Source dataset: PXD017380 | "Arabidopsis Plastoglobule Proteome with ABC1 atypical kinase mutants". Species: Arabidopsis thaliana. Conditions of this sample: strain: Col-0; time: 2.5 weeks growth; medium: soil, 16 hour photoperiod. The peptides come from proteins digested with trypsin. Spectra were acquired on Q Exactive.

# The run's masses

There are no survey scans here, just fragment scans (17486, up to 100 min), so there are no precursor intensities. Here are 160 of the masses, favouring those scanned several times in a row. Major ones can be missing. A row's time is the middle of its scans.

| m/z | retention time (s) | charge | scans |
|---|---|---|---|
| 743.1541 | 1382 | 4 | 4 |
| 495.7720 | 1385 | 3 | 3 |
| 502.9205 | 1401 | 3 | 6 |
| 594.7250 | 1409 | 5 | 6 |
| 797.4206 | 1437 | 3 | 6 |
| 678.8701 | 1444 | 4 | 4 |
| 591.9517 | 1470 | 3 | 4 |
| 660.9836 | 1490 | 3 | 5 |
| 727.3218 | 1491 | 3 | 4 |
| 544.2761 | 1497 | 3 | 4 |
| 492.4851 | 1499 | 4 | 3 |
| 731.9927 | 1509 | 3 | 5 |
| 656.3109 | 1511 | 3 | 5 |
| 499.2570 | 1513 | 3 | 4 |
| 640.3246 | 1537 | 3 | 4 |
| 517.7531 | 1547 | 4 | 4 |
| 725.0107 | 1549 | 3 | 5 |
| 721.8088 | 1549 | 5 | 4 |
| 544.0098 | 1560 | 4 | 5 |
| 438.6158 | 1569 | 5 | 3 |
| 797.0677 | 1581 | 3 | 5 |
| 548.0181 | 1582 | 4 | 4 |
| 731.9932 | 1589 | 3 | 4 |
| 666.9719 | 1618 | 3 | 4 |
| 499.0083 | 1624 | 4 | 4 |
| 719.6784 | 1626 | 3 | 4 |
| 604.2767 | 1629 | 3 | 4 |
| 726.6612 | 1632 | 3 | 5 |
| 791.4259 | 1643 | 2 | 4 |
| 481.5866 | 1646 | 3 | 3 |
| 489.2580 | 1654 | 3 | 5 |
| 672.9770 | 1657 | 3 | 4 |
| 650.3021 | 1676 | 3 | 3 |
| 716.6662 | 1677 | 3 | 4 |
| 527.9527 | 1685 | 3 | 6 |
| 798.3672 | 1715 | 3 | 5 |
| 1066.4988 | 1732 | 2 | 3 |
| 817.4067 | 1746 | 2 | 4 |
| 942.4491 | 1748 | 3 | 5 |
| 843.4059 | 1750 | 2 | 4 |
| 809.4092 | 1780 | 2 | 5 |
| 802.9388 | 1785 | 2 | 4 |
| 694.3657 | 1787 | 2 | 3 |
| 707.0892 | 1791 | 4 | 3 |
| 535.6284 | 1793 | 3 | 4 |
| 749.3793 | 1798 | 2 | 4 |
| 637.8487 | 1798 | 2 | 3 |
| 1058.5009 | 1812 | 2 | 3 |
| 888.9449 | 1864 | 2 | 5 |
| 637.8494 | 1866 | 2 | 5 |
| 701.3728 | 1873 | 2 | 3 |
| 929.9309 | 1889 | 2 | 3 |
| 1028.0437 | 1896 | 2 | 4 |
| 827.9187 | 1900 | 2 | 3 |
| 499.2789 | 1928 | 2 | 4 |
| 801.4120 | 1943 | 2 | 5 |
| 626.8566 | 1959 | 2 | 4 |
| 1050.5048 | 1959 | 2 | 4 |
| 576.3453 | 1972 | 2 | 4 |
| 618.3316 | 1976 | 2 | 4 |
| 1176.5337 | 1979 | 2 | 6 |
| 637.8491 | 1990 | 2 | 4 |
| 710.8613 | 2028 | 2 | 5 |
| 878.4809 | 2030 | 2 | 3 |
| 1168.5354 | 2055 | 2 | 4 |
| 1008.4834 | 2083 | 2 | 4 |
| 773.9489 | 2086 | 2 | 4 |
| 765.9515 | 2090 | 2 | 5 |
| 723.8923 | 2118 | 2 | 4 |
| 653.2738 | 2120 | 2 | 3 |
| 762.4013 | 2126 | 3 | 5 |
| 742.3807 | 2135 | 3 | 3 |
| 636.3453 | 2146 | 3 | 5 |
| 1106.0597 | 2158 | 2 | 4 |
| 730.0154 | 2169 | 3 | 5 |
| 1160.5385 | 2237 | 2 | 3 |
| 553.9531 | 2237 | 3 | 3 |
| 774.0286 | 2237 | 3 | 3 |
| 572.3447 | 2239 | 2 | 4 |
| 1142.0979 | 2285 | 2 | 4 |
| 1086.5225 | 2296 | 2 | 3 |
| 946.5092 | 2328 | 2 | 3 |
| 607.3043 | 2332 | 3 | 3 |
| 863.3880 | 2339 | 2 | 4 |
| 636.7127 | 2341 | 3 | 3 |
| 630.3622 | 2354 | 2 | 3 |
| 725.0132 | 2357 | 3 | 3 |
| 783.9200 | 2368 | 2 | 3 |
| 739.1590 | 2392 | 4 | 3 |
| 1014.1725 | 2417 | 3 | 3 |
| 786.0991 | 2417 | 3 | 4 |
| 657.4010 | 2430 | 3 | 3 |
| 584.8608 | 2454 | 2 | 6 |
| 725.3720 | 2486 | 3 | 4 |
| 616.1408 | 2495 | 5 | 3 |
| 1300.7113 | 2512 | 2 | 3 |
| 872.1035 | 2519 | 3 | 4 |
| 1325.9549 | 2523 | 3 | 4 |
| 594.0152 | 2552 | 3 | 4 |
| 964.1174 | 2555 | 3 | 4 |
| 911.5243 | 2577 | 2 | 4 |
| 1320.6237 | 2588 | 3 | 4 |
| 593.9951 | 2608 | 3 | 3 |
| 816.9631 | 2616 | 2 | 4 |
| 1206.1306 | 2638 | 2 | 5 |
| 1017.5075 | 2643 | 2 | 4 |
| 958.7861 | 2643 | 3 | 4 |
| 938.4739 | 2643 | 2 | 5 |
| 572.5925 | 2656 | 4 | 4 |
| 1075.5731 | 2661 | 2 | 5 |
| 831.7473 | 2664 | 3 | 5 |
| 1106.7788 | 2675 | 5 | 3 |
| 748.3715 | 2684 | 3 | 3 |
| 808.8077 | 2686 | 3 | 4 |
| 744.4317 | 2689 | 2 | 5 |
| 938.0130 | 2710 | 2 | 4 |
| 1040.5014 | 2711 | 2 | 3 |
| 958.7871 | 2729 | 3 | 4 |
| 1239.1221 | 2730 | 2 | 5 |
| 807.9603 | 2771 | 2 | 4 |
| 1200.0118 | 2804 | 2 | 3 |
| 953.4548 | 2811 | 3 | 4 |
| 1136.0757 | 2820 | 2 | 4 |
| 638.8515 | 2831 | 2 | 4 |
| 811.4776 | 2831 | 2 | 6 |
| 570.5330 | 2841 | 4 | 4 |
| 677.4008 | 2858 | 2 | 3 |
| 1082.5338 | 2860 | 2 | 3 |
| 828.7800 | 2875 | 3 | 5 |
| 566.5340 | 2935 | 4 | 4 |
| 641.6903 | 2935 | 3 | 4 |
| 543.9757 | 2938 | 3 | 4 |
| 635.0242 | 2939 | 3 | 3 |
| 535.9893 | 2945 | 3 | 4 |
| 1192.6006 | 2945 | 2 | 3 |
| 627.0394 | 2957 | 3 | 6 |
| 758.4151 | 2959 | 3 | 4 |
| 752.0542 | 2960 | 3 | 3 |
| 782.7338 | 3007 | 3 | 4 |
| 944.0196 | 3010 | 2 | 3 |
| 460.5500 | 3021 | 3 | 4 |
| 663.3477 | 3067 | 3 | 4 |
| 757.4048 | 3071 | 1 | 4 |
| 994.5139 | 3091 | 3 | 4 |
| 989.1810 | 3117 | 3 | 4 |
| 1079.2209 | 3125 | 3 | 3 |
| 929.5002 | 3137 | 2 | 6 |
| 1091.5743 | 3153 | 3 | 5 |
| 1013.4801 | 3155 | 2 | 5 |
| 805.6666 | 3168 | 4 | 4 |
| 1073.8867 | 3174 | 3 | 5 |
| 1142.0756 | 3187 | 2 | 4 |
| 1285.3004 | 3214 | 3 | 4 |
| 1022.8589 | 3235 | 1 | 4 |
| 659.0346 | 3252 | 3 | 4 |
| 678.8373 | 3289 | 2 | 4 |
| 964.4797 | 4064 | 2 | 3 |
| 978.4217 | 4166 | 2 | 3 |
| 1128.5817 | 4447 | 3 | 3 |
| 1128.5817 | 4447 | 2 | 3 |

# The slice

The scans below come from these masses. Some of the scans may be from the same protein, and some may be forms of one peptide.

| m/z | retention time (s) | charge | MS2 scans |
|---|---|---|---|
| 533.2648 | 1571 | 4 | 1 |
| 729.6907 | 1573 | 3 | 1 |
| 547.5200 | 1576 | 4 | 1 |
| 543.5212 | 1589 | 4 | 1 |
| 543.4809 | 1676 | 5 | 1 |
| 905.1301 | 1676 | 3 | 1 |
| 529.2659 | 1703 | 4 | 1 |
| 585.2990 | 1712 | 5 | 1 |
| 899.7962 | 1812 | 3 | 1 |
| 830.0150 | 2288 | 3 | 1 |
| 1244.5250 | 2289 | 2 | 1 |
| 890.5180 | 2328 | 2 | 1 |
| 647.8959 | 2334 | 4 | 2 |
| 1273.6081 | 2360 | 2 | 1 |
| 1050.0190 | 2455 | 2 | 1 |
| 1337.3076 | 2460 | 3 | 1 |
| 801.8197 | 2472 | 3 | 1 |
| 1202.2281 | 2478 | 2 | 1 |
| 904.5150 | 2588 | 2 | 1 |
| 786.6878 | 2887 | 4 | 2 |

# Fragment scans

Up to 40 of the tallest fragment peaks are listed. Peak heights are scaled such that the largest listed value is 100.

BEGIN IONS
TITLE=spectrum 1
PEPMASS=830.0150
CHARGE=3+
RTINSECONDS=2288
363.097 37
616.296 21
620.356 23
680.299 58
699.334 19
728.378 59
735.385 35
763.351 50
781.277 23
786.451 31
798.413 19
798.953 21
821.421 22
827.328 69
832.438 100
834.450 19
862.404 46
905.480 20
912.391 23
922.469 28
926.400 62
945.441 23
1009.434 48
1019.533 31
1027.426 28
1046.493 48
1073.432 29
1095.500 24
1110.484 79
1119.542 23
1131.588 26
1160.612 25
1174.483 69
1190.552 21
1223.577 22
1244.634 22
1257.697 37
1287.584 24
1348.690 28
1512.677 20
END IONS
ID: C[+57.0215]SDFSTTIDSSLTM[+15.9949]VM[+31.9898]GDDMVK (prob. 20%); C[+57.0215]SDFSTTIDSSLTM[+15.9949]VMGDDM[+31.9898]VK (prob. 20%)
Peak annotations, taking the likeliest candidate: 363.097 = b3, 781.277 = b7-H2O, 827.328 = y7, 912.391 = b8, 926.400 = y8, 1009.434 = y9-CH4SO, 1073.432 = y9, 1110.484 = y10-CH4SO, 1174.483 = y10, 1223.577 = y11-CH4SO, 1287.584 = y11

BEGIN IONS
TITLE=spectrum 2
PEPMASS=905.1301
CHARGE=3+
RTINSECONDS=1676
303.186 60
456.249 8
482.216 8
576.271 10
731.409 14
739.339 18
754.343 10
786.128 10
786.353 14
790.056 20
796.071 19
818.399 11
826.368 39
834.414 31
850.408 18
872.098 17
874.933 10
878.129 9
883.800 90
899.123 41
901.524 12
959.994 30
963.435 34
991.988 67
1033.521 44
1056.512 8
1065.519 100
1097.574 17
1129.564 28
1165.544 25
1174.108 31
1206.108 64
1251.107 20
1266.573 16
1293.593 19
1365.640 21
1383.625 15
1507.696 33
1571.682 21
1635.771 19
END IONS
ID: VLDQKFGIIKGTM[+15.9949]TTTHSYTGDQR (prob. 99%)
Peak annotations: 456.249 = b4, 482.216 = y8(2+), 576.271 = y5, 731.409 = b6, 739.339 = y6, 754.343 = y14-CH4SO(2+), 786.353 = y14(2+), 796.071 = y21(3+), 826.368 = y7, 834.414 = y22(3+), 883.800 = p-CH4SO(3+), 899.123 = p-H2O(3+), 901.524 = b8, 959.994 = y18-CH4SO(2+), 963.435 = y8, 991.988 = y18(2+), 1033.521 = y19-CH4SO(2+), 1056.512 = y19-H2O(2+), 1065.519 = y19(2+), 1097.574 = y20-CH4SO(2+), 1129.564 = y20(2+), 1165.544 = y10, 1206.108 = b22(2+), 1251.107 = y22(2+), 1266.573 = y11, 1571.682 = y14, 1635.771 = y15-CH4SO

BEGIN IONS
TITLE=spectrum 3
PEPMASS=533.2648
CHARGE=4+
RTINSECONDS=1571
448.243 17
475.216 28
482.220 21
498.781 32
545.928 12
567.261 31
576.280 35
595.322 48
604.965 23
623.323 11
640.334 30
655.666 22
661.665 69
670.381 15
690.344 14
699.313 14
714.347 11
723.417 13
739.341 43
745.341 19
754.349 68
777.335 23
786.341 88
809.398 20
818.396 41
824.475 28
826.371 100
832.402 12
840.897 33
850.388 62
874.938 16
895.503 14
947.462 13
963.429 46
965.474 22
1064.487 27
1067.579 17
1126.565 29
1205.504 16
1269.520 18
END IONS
Relative to scan 2, this peptide measures about 583.34 Da lighter. Recurring here: that scan's y5, y6, y7, y8, y8(2+) and y14(2+).
ID: FGIIKGTM[+15.9949]TTTHSYTGDQR (prob. 99%)
Peak annotations: 482.220 = y8(2+), 567.261 = y15(3+), 576.280 = y5, 604.965 = y16(3+), 661.665 = y18(3+), 739.341 = y6, 754.349 = y14-CH4SO(2+), 777.335 = y14-H2O(2+), 786.341 = y14(2+), 818.396 = y15-CH4SO(2+), 826.371 = y7, 850.388 = y15(2+), 963.429 = y8, 1064.487 = y9
Likely interfering peptide: FSKPYVDQVATATKPHVDK (4+), giving 595.322 = y5, 623.323 = b5, 723.417 = y6, 895.503 = y8, 965.474 = b8

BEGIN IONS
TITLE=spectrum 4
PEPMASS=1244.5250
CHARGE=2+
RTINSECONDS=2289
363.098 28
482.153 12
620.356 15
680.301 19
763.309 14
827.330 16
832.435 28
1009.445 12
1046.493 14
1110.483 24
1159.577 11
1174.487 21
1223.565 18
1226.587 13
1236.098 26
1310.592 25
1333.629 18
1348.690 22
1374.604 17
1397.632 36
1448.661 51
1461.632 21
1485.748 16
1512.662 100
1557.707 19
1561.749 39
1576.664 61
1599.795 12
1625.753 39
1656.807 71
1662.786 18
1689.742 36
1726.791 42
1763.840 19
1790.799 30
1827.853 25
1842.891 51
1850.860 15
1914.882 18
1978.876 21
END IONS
ID: C[+57.0215]SDFSTTIDSSLTM[+15.9949]VM[+31.9898]GDDMVK (prob. 25%); C[+57.0215]SDFSTTIDSSLTM[+15.9949]VMGDDM[+31.9898]VK (prob. 10%)
Peak annotations, taking the likeliest candidate: 363.098 = b3, 827.330 = y7, 1110.483 = y10-CH4SO, 1174.487 = y10, 1223.565 = y11-CH4SO, 1374.604 = y12, 1397.632 = y13-CH4SO, 1461.632 = y13, 1512.662 = y14-CH4SO, 1576.664 = y14, 1625.753 = y15-CH4SO, 1689.742 = y15, 1726.791 = y16-CH4SO, 1790.799 = y16, 1827.853 = y17-CH4SO, 1914.882 = y18-CH4SO, 1978.876 = y18

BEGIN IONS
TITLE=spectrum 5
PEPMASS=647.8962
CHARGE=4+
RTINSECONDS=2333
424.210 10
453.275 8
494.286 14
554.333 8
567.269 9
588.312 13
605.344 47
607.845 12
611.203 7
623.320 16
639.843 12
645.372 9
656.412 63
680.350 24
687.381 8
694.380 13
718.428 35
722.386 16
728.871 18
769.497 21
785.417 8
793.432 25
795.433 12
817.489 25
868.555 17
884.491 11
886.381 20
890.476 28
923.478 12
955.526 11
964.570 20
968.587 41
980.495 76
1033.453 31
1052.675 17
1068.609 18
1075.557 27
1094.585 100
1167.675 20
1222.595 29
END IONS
ID: AAALNIVPTSTGAAKAVALVLPNLKGK (prob. 60%)
Peak annotations: 554.333 = b6, 656.412 = y6, 769.497 = y7, 968.587 = y20(2+)

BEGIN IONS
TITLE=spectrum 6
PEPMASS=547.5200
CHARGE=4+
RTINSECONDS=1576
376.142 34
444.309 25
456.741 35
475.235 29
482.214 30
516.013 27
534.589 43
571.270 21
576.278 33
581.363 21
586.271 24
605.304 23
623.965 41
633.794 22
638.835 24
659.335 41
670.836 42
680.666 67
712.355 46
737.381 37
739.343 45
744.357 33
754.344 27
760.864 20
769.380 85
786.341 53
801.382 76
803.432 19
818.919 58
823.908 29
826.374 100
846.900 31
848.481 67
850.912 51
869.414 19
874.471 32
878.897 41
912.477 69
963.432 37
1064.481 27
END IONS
Relative to scan 3, the neutral mass is about 57.02 Da heavier. Shared peaks include scan 3's y5, y6, y7, y8, y8(2+), y9 and y14(2+). Shifted by that mass, divided by the ion's charge: scan 3's y15(2+) to 878.897, y15(3+) to 586.271, y16(3+) to 623.965, y18(3+) to 680.666.
ID: FGIIK[+57.0215]GTM[+15.9949]TTTHSYTGDQR (prob. 70%)
Peak annotations: 475.235 = y4, 482.214 = y8(2+), 576.278 = y5, 586.271 = y15(3+), 623.965 = y16(3+), 633.794 = y11(2+), 680.666 = y18(3+), 739.343 = y6, 754.344 = y14-CH4SO(2+), 786.341 = y14(2+), 826.374 = y7, 846.900 = y15-CH4SO(2+), 878.897 = y15(2+), 963.432 = y8, 1064.481 = y9

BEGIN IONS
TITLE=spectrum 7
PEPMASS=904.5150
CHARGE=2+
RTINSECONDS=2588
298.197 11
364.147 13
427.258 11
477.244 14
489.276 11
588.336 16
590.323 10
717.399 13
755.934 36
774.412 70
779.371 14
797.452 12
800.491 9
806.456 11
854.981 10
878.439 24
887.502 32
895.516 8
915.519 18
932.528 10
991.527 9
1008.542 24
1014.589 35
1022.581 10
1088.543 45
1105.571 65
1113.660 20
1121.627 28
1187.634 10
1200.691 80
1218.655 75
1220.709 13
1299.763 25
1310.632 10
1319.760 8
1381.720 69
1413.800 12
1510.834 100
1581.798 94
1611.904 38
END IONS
ID: VPTPNVSVVDLVVQVS[+27.9949]K (prob. 85%)
Peak annotations: 427.258 = internal VVDL, 489.276 = y4, 588.336 = y5, 755.934 = y14(2+), 797.452 = y15-H2O(2+), 800.491 = y7, 806.456 = y15(2+), 854.981 = y16(2+), 895.516 = p-H2O(2+), 915.519 = y8, 991.527 = b10-NH3, 1008.542 = b10, 1014.589 = y9, 1113.660 = y10, 1121.627 = b11, 1200.691 = y11, 1220.709 = b12, 1299.763 = y12, 1319.760 = b13, 1413.800 = y13, 1611.904 = y15

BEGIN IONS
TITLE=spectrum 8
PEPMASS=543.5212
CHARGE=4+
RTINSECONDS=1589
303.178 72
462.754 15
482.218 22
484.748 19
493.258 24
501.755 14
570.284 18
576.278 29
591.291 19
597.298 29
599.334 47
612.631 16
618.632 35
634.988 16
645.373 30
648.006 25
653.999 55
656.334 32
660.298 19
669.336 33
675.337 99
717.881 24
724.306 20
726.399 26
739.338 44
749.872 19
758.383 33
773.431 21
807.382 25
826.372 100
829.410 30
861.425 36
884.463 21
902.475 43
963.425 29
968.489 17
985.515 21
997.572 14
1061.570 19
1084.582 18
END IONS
ID: FGIIK[+57.0215]GTMTTTHSYTGDQR (prob. 30%)
Peak annotations: 303.178 = y2, 482.218 = y8(2+), 576.278 = y5, 618.632 = y16(3+), 656.334 = y17(3+), 675.337 = y18(3+), 739.338 = y6, 826.372 = y7, 963.425 = y8

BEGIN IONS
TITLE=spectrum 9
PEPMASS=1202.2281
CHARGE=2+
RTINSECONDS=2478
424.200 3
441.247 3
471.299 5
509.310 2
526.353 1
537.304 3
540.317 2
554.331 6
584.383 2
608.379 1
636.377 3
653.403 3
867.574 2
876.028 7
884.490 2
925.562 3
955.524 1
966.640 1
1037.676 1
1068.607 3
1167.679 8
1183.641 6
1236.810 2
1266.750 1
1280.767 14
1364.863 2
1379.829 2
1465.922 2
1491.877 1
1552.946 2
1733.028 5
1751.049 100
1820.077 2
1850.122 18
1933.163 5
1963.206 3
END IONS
ID: AAALNIVPTSTGAAKAVALVLPNLK (prob. 99%)
Peak annotations: 441.247 = b5, 471.299 = y4, 537.304 = b6-NH3, 554.331 = b6, 584.383 = y5, 636.377 = b7-NH3, 653.403 = b7, 867.574 = y8, 876.028 = y18(2+), 925.562 = y19(2+), 966.640 = y9, 1037.676 = y10, 1236.810 = y12, 1364.863 = y14, 1465.922 = y15, 1552.946 = y16, 1733.028 = y18-H2O, 1751.049 = y18, 1820.077 = b20, 1850.122 = y19, 1933.163 = b21, 1963.206 = y20

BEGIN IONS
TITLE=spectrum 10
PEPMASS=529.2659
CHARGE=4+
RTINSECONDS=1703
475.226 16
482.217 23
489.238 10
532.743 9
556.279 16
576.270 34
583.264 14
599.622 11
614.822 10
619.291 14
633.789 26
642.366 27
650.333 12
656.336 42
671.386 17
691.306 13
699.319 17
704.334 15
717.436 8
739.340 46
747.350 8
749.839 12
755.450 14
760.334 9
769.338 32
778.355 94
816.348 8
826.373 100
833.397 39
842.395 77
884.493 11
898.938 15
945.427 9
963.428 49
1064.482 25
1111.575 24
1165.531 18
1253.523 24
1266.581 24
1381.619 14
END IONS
Against scan 3, this peptide measures about 16.00 Da lighter. The peaks in common include scan 3's y5, y6, y7, y8, y8(2+) and y9. Moved by the same mass, divided by the ion's charge: scan 3's y14(2+) to 778.355, y15(2+) to 842.395, y16(3+) to 599.622, y18(3+) to 656.336.
ID: FGIIKGTMTTTHSYTGDQR (prob. 99%)
Peak annotations: 475.226 = y4, 482.217 = y8(2+), 532.743 = y9(2+), 576.270 = y5, 583.264 = y10(2+), 599.622 = y16(3+), 633.789 = y11(2+), 656.336 = y18(3+), 699.319 = y12(2+), 717.436 = b7, 739.340 = y6, 749.839 = y13(2+), 769.338 = y14-H2O(2+), 778.355 = y14(2+), 826.373 = y7, 833.397 = y15-H2O(2+), 842.395 = y15(2+), 898.938 = y16(2+), 945.427 = y8-H2O, 963.428 = y8, 1064.482 = y9, 1165.531 = y10, 1266.581 = y11

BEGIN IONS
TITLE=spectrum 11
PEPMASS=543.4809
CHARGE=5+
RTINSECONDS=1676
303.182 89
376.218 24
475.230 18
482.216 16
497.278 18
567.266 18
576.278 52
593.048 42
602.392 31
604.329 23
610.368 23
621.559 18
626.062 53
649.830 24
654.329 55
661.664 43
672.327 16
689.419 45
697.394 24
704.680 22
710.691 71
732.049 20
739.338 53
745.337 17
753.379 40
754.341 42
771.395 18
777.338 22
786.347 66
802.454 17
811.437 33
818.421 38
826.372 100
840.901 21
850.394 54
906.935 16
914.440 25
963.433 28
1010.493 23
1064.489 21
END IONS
Same neutral mass as scan 2, at another charge and at about the same time. The peaks in common include scan 2's y5, y6, y7, y8, y8(2+) and y14(2+).
ID: VLDQKFGIIKGTM[+15.9949]TTTHSYTGDQR (prob. 99%)
Peak annotations: 303.182 = y2, 475.230 = y4, 482.216 = y8(2+), 567.266 = y15(3+), 576.278 = y5, 661.664 = y18(3+), 710.691 = y19(3+), 739.338 = y6, 753.379 = y20(3+), 771.395 = b7-NH3, 777.338 = y14-H2O(2+), 786.347 = y14(2+), 826.372 = y7, 850.394 = y15(2+), 906.935 = y16(2+), 963.433 = y8, 1064.489 = y9
Likely interfering peptide: KPPSSISNESLLASAK (3+), giving 497.278 = b5, 602.392 = y6, 689.419 = y7, 697.394 = b7, 811.437 = b8

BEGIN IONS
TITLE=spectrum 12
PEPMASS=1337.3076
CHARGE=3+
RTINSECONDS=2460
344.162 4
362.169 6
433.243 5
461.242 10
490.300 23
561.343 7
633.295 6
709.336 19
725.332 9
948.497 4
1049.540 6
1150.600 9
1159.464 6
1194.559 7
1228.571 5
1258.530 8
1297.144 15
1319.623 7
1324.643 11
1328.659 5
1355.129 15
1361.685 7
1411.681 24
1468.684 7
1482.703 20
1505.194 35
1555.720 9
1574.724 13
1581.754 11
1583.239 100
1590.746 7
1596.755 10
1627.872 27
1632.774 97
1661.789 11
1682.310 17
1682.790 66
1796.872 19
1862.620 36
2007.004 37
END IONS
ID: GDIPTYVVGVNADAYSHDEPIISNASC[+71.0371]TTNC[+57.0215]LAPFVK (prob. 90%)
Peak annotations: 461.242 = internal PTYV, 490.300 = y4, 561.343 = y5, 948.497 = y8, 1049.540 = y9, 1150.600 = y10, 1194.559 = y21(2+), 1319.623 = y23(2+), 1324.643 = y11, 1355.129 = y24(2+), 1411.681 = y12, 1482.703 = y13, 1505.194 = y27(2+), 1574.724 = y29-NH3(2+), 1583.239 = y29(2+), 1596.755 = y14, 1632.774 = y30(2+), 1682.310 = y31(2+), 1796.872 = y16, 2007.004 = y18

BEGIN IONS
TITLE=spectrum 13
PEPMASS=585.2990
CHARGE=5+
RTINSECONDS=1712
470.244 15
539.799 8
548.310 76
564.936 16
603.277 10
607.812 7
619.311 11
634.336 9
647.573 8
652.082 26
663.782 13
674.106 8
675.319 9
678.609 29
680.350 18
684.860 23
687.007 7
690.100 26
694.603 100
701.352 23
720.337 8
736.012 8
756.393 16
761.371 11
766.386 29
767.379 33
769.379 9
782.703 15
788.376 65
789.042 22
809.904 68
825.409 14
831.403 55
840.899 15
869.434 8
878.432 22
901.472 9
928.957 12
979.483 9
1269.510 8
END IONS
ID: FGIIKGTM[+15.9949]TTTHSYTGDQRLLDASHR (prob. 90%)
Peak annotations: 470.244 = y4, 539.799 = y9-NH3(2+), 548.310 = y9(2+), 634.336 = y11(2+), 680.350 = y6-H2O, 684.860 = y12(2+), 687.007 = y18(3+), 736.012 = y19(3+), 766.386 = y13(2+), 769.379 = b14-NH3(2+), 809.904 = y14(2+), 831.403 = y22(3+), 869.434 = y15-H2O(2+), 878.432 = y15(2+), 928.957 = y16(2+), 979.483 = y17(2+)

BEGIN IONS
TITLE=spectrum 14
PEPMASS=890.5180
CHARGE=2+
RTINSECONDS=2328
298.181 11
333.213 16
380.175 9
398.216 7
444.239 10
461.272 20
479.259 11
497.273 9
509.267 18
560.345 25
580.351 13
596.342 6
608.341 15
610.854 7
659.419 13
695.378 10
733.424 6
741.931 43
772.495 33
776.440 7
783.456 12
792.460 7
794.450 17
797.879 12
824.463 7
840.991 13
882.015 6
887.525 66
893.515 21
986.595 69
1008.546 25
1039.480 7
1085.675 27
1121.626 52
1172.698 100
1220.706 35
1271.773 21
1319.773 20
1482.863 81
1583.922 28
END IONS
Relative to scan 7, this peptide measures about 27.99 Da lighter. The peaks in common include scan 7's b10, b11, b12 and b13. Shifted by that mass: scan 7's y4 to 461.272, y5 to 560.345, y7 to 772.495, y8 to 887.525, y9 to 986.595.
ID: VPTPNVSVVDLVVQVSK (prob. 99%)
Peak annotations: 298.181 = b3, 333.213 = y3, 444.239 = y4-NH3, 461.272 = y4, 497.273 = internal PNVSV, 509.267 = b5, 560.345 = y5, 580.351 = a6, 596.342 = internal PNVSVV, 608.341 = b6, 659.419 = y6, 695.378 = b7, 733.424 = y14-NH3(2+), 741.931 = y14(2+), 772.495 = y7, 776.440 = b8-H2O, 783.456 = y15-H2O(2+), 792.460 = y15(2+), 794.450 = b8, 840.991 = y16(2+), 882.015 = p-NH3(2+), 887.525 = y8, 893.515 = b9, 986.595 = y9, 1008.546 = b10, 1085.675 = y10, 1121.626 = b11, 1172.698 = y11, 1220.706 = b12, 1271.773 = y12, 1319.773 = b13, 1482.863 = y14, 1583.922 = y15

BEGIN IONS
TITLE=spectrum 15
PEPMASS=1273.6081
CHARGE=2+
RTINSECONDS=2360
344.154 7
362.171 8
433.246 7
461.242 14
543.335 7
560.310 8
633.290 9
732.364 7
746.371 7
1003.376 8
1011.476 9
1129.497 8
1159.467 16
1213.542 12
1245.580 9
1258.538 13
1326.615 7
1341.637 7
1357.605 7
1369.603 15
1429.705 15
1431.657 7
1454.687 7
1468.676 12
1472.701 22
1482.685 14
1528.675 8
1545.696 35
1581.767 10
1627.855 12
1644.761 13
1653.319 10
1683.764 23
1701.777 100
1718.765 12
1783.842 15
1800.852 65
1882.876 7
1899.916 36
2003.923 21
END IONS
ID: GDIPTYVVGVNADAYSHDEPIISN (prob. 90%)
Peak annotations: 362.171 = internal PTY, 461.242 = internal PTYV, 560.310 = internal PTYVV, 746.371 = b7, 1011.476 = y9, 1245.580 = y11, 1431.657 = y13, 1528.675 = y14-NH3, 1545.696 = y14, 1644.761 = y15, 1683.764 = y16-H2O, 1701.777 = y16, 1783.842 = y17-NH3, 1800.852 = y17, 1882.876 = y18-NH3, 1899.916 = y18, 2003.923 = b19

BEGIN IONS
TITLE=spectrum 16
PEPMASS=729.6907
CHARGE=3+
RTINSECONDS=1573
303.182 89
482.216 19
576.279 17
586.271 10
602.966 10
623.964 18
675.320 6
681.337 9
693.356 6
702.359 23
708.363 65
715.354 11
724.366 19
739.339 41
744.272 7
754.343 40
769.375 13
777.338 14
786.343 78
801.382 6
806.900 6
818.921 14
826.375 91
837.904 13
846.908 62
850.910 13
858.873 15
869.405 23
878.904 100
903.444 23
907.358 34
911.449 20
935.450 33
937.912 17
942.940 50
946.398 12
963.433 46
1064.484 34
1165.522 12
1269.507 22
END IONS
Compared with scan 3, the neutral mass is about 57.02 Da heavier. Shared peaks include that scan's y5, y6, y7, y8, y8(2+), y9 and y14(2+). Shifted by that mass, divided by the ion's charge: scan 3's y15(2+) to 878.904, y16(3+) to 623.964.
ID: FGIIK[+57.0215]GTM[+15.9949]TTTHSYTGDQR (prob. 75%)
Peak annotations: 303.182 = y2, 482.216 = y8(2+), 576.279 = y5, 623.964 = y16(3+), 681.337 = b12(2+), 708.363 = p-CH4SO(3+), 739.339 = y6, 754.343 = y14-CH4SO(2+), 777.338 = y14-H2O(2+), 786.343 = y14(2+), 826.375 = y7, 846.908 = y15-CH4SO(2+), 878.904 = y15(2+), 903.444 = y16-CH4SO(2+), 935.450 = y16(2+), 942.940 = b17(2+), 946.398 = y8-NH3, 963.433 = y8, 1064.484 = y9, 1165.522 = y10

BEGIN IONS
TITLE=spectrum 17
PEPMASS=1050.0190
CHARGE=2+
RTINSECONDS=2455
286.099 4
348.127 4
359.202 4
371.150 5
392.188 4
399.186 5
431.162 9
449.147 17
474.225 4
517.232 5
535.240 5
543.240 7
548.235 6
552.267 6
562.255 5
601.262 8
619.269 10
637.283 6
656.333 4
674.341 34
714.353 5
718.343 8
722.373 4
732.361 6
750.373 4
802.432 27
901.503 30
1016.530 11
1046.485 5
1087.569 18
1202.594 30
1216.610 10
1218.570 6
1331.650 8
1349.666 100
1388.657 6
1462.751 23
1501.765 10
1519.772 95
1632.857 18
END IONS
ID: YDSTLGIFDADVKPSGETAI (prob. 99%)
Peak annotations: 543.240 = internal PSGETA, 562.255 = b5-H2O, 619.269 = b6-H2O, 637.283 = b6, 656.333 = y7-H2O, 674.341 = y7, 722.373 = a7, 732.361 = b7-H2O, 750.373 = b7, 802.432 = y8, 901.503 = y9, 1016.530 = y10, 1087.569 = y11, 1202.594 = y12, 1331.650 = y13-H2O, 1349.666 = y13, 1462.751 = y14, 1501.765 = y15-H2O, 1519.772 = y15, 1632.857 = y16

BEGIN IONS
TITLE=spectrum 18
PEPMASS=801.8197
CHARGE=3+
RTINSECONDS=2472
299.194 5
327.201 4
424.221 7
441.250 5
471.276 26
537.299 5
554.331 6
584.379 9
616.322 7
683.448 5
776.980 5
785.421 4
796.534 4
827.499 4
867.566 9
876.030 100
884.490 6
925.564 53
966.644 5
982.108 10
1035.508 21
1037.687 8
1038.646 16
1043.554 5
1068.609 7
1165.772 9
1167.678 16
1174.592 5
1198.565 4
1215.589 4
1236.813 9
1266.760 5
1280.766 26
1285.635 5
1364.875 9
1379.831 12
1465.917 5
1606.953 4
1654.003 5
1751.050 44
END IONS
Same neutral mass as scan 9, in a different charge state and at about the same time. Recurring here: that scan's y9, y10, y12, y14, y15, y18, y18(2+) and y19(2+).
ID: AAALNIVPTSTGAAKAVALVLPNLK (prob. 99%)
Peak annotations: 327.201 = b4, 424.221 = b5-NH3, 441.250 = b5, 537.299 = b6-NH3, 554.331 = b6, 584.379 = y5, 683.448 = y6, 776.980 = y16(2+), 796.534 = y7, 827.499 = y17(2+), 867.566 = y8, 876.030 = y18(2+), 925.564 = y19(2+), 966.644 = y9, 982.108 = y20(2+), 1037.687 = y10, 1165.772 = y11, 1236.813 = y12, 1364.875 = y14, 1465.917 = y15, 1654.003 = y17, 1751.050 = y18

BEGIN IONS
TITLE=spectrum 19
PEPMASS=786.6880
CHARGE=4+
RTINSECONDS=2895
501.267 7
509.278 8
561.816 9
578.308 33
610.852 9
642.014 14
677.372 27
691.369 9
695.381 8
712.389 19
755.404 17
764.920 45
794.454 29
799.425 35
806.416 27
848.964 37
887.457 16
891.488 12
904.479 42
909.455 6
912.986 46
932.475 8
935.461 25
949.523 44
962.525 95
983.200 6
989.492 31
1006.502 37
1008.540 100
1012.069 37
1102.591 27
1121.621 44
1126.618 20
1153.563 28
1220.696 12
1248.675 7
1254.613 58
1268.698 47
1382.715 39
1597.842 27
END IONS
Relative to scan 14, this peptide measures about 1363.70 Da heavier. Recurring here: that scan's b5, b7, b8, b10, b11 and b12.
ID: VPTPNVSVVDLVVQVSKKTFAEEVNAAFR (prob. 99%)
Peak annotations: 509.278 = b5, 578.308 = y5, 642.014 = y17(3+), 677.372 = y6, 695.381 = b7, 794.454 = b8, 799.425 = y14(2+), 806.416 = y7, 848.964 = y15(2+), 904.479 = y16-NH3(2+), 912.986 = y16(2+), 935.461 = y8, 949.523 = y26(3+), 962.525 = y17(2+), 983.200 = y27(3+), 989.492 = y9-NH3, 1006.502 = y9, 1008.540 = b10, 1012.069 = y18(2+), 1121.621 = b11, 1153.563 = y10, 1220.696 = b12, 1254.613 = y11, 1268.698 = y23(2+), 1382.715 = y12, 1597.842 = y14

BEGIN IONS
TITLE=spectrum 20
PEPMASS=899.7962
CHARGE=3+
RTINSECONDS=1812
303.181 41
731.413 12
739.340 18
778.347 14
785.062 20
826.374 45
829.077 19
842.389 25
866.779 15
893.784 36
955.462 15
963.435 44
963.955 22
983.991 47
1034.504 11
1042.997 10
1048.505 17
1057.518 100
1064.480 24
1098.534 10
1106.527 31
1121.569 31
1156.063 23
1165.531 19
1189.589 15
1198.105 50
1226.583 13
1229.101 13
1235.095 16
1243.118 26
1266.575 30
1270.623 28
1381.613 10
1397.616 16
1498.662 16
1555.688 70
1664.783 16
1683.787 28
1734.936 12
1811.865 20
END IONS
Against scan 11, this peptide measures about 16.00 Da lighter. Recurring here: that scan's y2, y6, y7, y8 and y9. Shifted by that mass, divided by the ion's charge: scan 11's y14(2+) to 778.347, y15(2+) to 842.389.
ID: VLDQKFGIIKGTMTTTHSYTGDQR (prob. 99%)
Peak annotations: 303.181 = y2, 731.413 = b6, 739.340 = y6, 778.347 = y14(2+), 826.374 = y7, 829.077 = y22(3+), 842.389 = y15(2+), 866.779 = y23(3+), 893.784 = p-H2O(3+), 963.435 = y8, 983.991 = y18(2+), 1048.505 = y19-H2O(2+), 1057.518 = y19(2+), 1064.480 = y9, 1121.569 = y20(2+), 1165.531 = y10, 1189.589 = b22-NH3(2+), 1198.105 = b22(2+), 1243.118 = y22(2+), 1266.575 = y11, 1397.616 = y12, 1498.662 = y13, 1555.688 = y14, 1683.787 = y15, 1734.936 = b16

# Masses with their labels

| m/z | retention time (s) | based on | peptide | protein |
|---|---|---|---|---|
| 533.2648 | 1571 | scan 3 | FGIIKGTM[+15.9949]TTTHSYTGDQR | GAPA1 (or a close relative) |
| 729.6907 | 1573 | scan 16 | FGIIK[+57.0215]GTM[+15.9949]TTTHSYTGDQR (uncertain) | GAPA1 (or a close relative), if the peptide is right |
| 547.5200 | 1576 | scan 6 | FGIIK[+57.0215]GTM[+15.9949]TTTHSYTGDQR (uncertain) | GAPA1 (or a close relative), if the peptide is right |
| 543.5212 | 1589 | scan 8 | FGIIK[+57.0215]GTMTTTHSYTGDQR (only a guess) | GAPA1 (or a close relative), if the peptide is right |
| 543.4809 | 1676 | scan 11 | VLDQKFGIIKGTM[+15.9949]TTTHSYTGDQR | GAPA1 (or a close relative) |
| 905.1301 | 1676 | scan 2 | VLDQKFGIIKGTM[+15.9949]TTTHSYTGDQR | GAPA1 (or a close relative) |
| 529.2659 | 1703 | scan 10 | FGIIKGTMTTTHSYTGDQR | GAPA1 (or a close relative) |
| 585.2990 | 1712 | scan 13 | FGIIKGTM[+15.9949]TTTHSYTGDQRLLDASHR | GAPA1 (or a close relative) |
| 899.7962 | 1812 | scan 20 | VLDQKFGIIKGTMTTTHSYTGDQR | GAPA1 (or a close relative) |
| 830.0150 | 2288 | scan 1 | C[+57.0215]SDFSTTIDSSLTM[+15.9949]VM[+31.9898]GDDMVK (only a guess) | GAPA1, if the peptide is right |
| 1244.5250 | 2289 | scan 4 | C[+57.0215]SDFSTTIDSSLTM[+15.9949]VM[+31.9898]GDDMVK (only a guess) | GAPA1, if the peptide is right |
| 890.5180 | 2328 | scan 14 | VPTPNVSVVDLVVQVSK | GAPA1 (or a close relative) |
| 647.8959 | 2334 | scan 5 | AAALNIVPTSTGAAKAVALVLPNLKGK (uncertain) | GAPA1 (or a close relative), if the peptide is right |
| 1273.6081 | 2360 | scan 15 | GDIPTYVVGVNADAYSHDEPIISN | GAPA1 |
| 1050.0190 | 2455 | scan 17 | YDSTLGIFDADVKPSGETAI | GAPA1 |
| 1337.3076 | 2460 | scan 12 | GDIPTYVVGVNADAYSHDEPIISNASC[+71.0371]TTNC[+57.0215]LAPFVK | GAPA1 |
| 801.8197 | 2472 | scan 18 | AAALNIVPTSTGAAKAVALVLPNLK | GAPA1 (or a close relative) |
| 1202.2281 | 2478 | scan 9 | AAALNIVPTSTGAAKAVALVLPNLK | GAPA1 (or a close relative) |
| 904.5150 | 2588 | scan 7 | VPTPNVSVVDLVVQVS[+27.9949]K | GAPA1 (or a close relative) |
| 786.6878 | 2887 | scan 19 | VPTPNVSVVDLVVQVSKKTFAEEVNAAFR | GAPA1 (or a close relative) |

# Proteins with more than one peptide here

- Scans 2, 3, 7, 9, 10, 11, 12, 13, 14, 15, 17, 18, 19 and 20: 9 peptides of Glyceraldehyde-3-phosphate dehydrogenase GAPA1, chloroplastic (GAPA1, P25856). These scans cover residues 108-127, 187-254, 261-285 and 295-323 of its 396 residues. 6 of the peptides could also come from a close relative. Scans 1, 4, 5, 6, 8 and 16 may belong here too.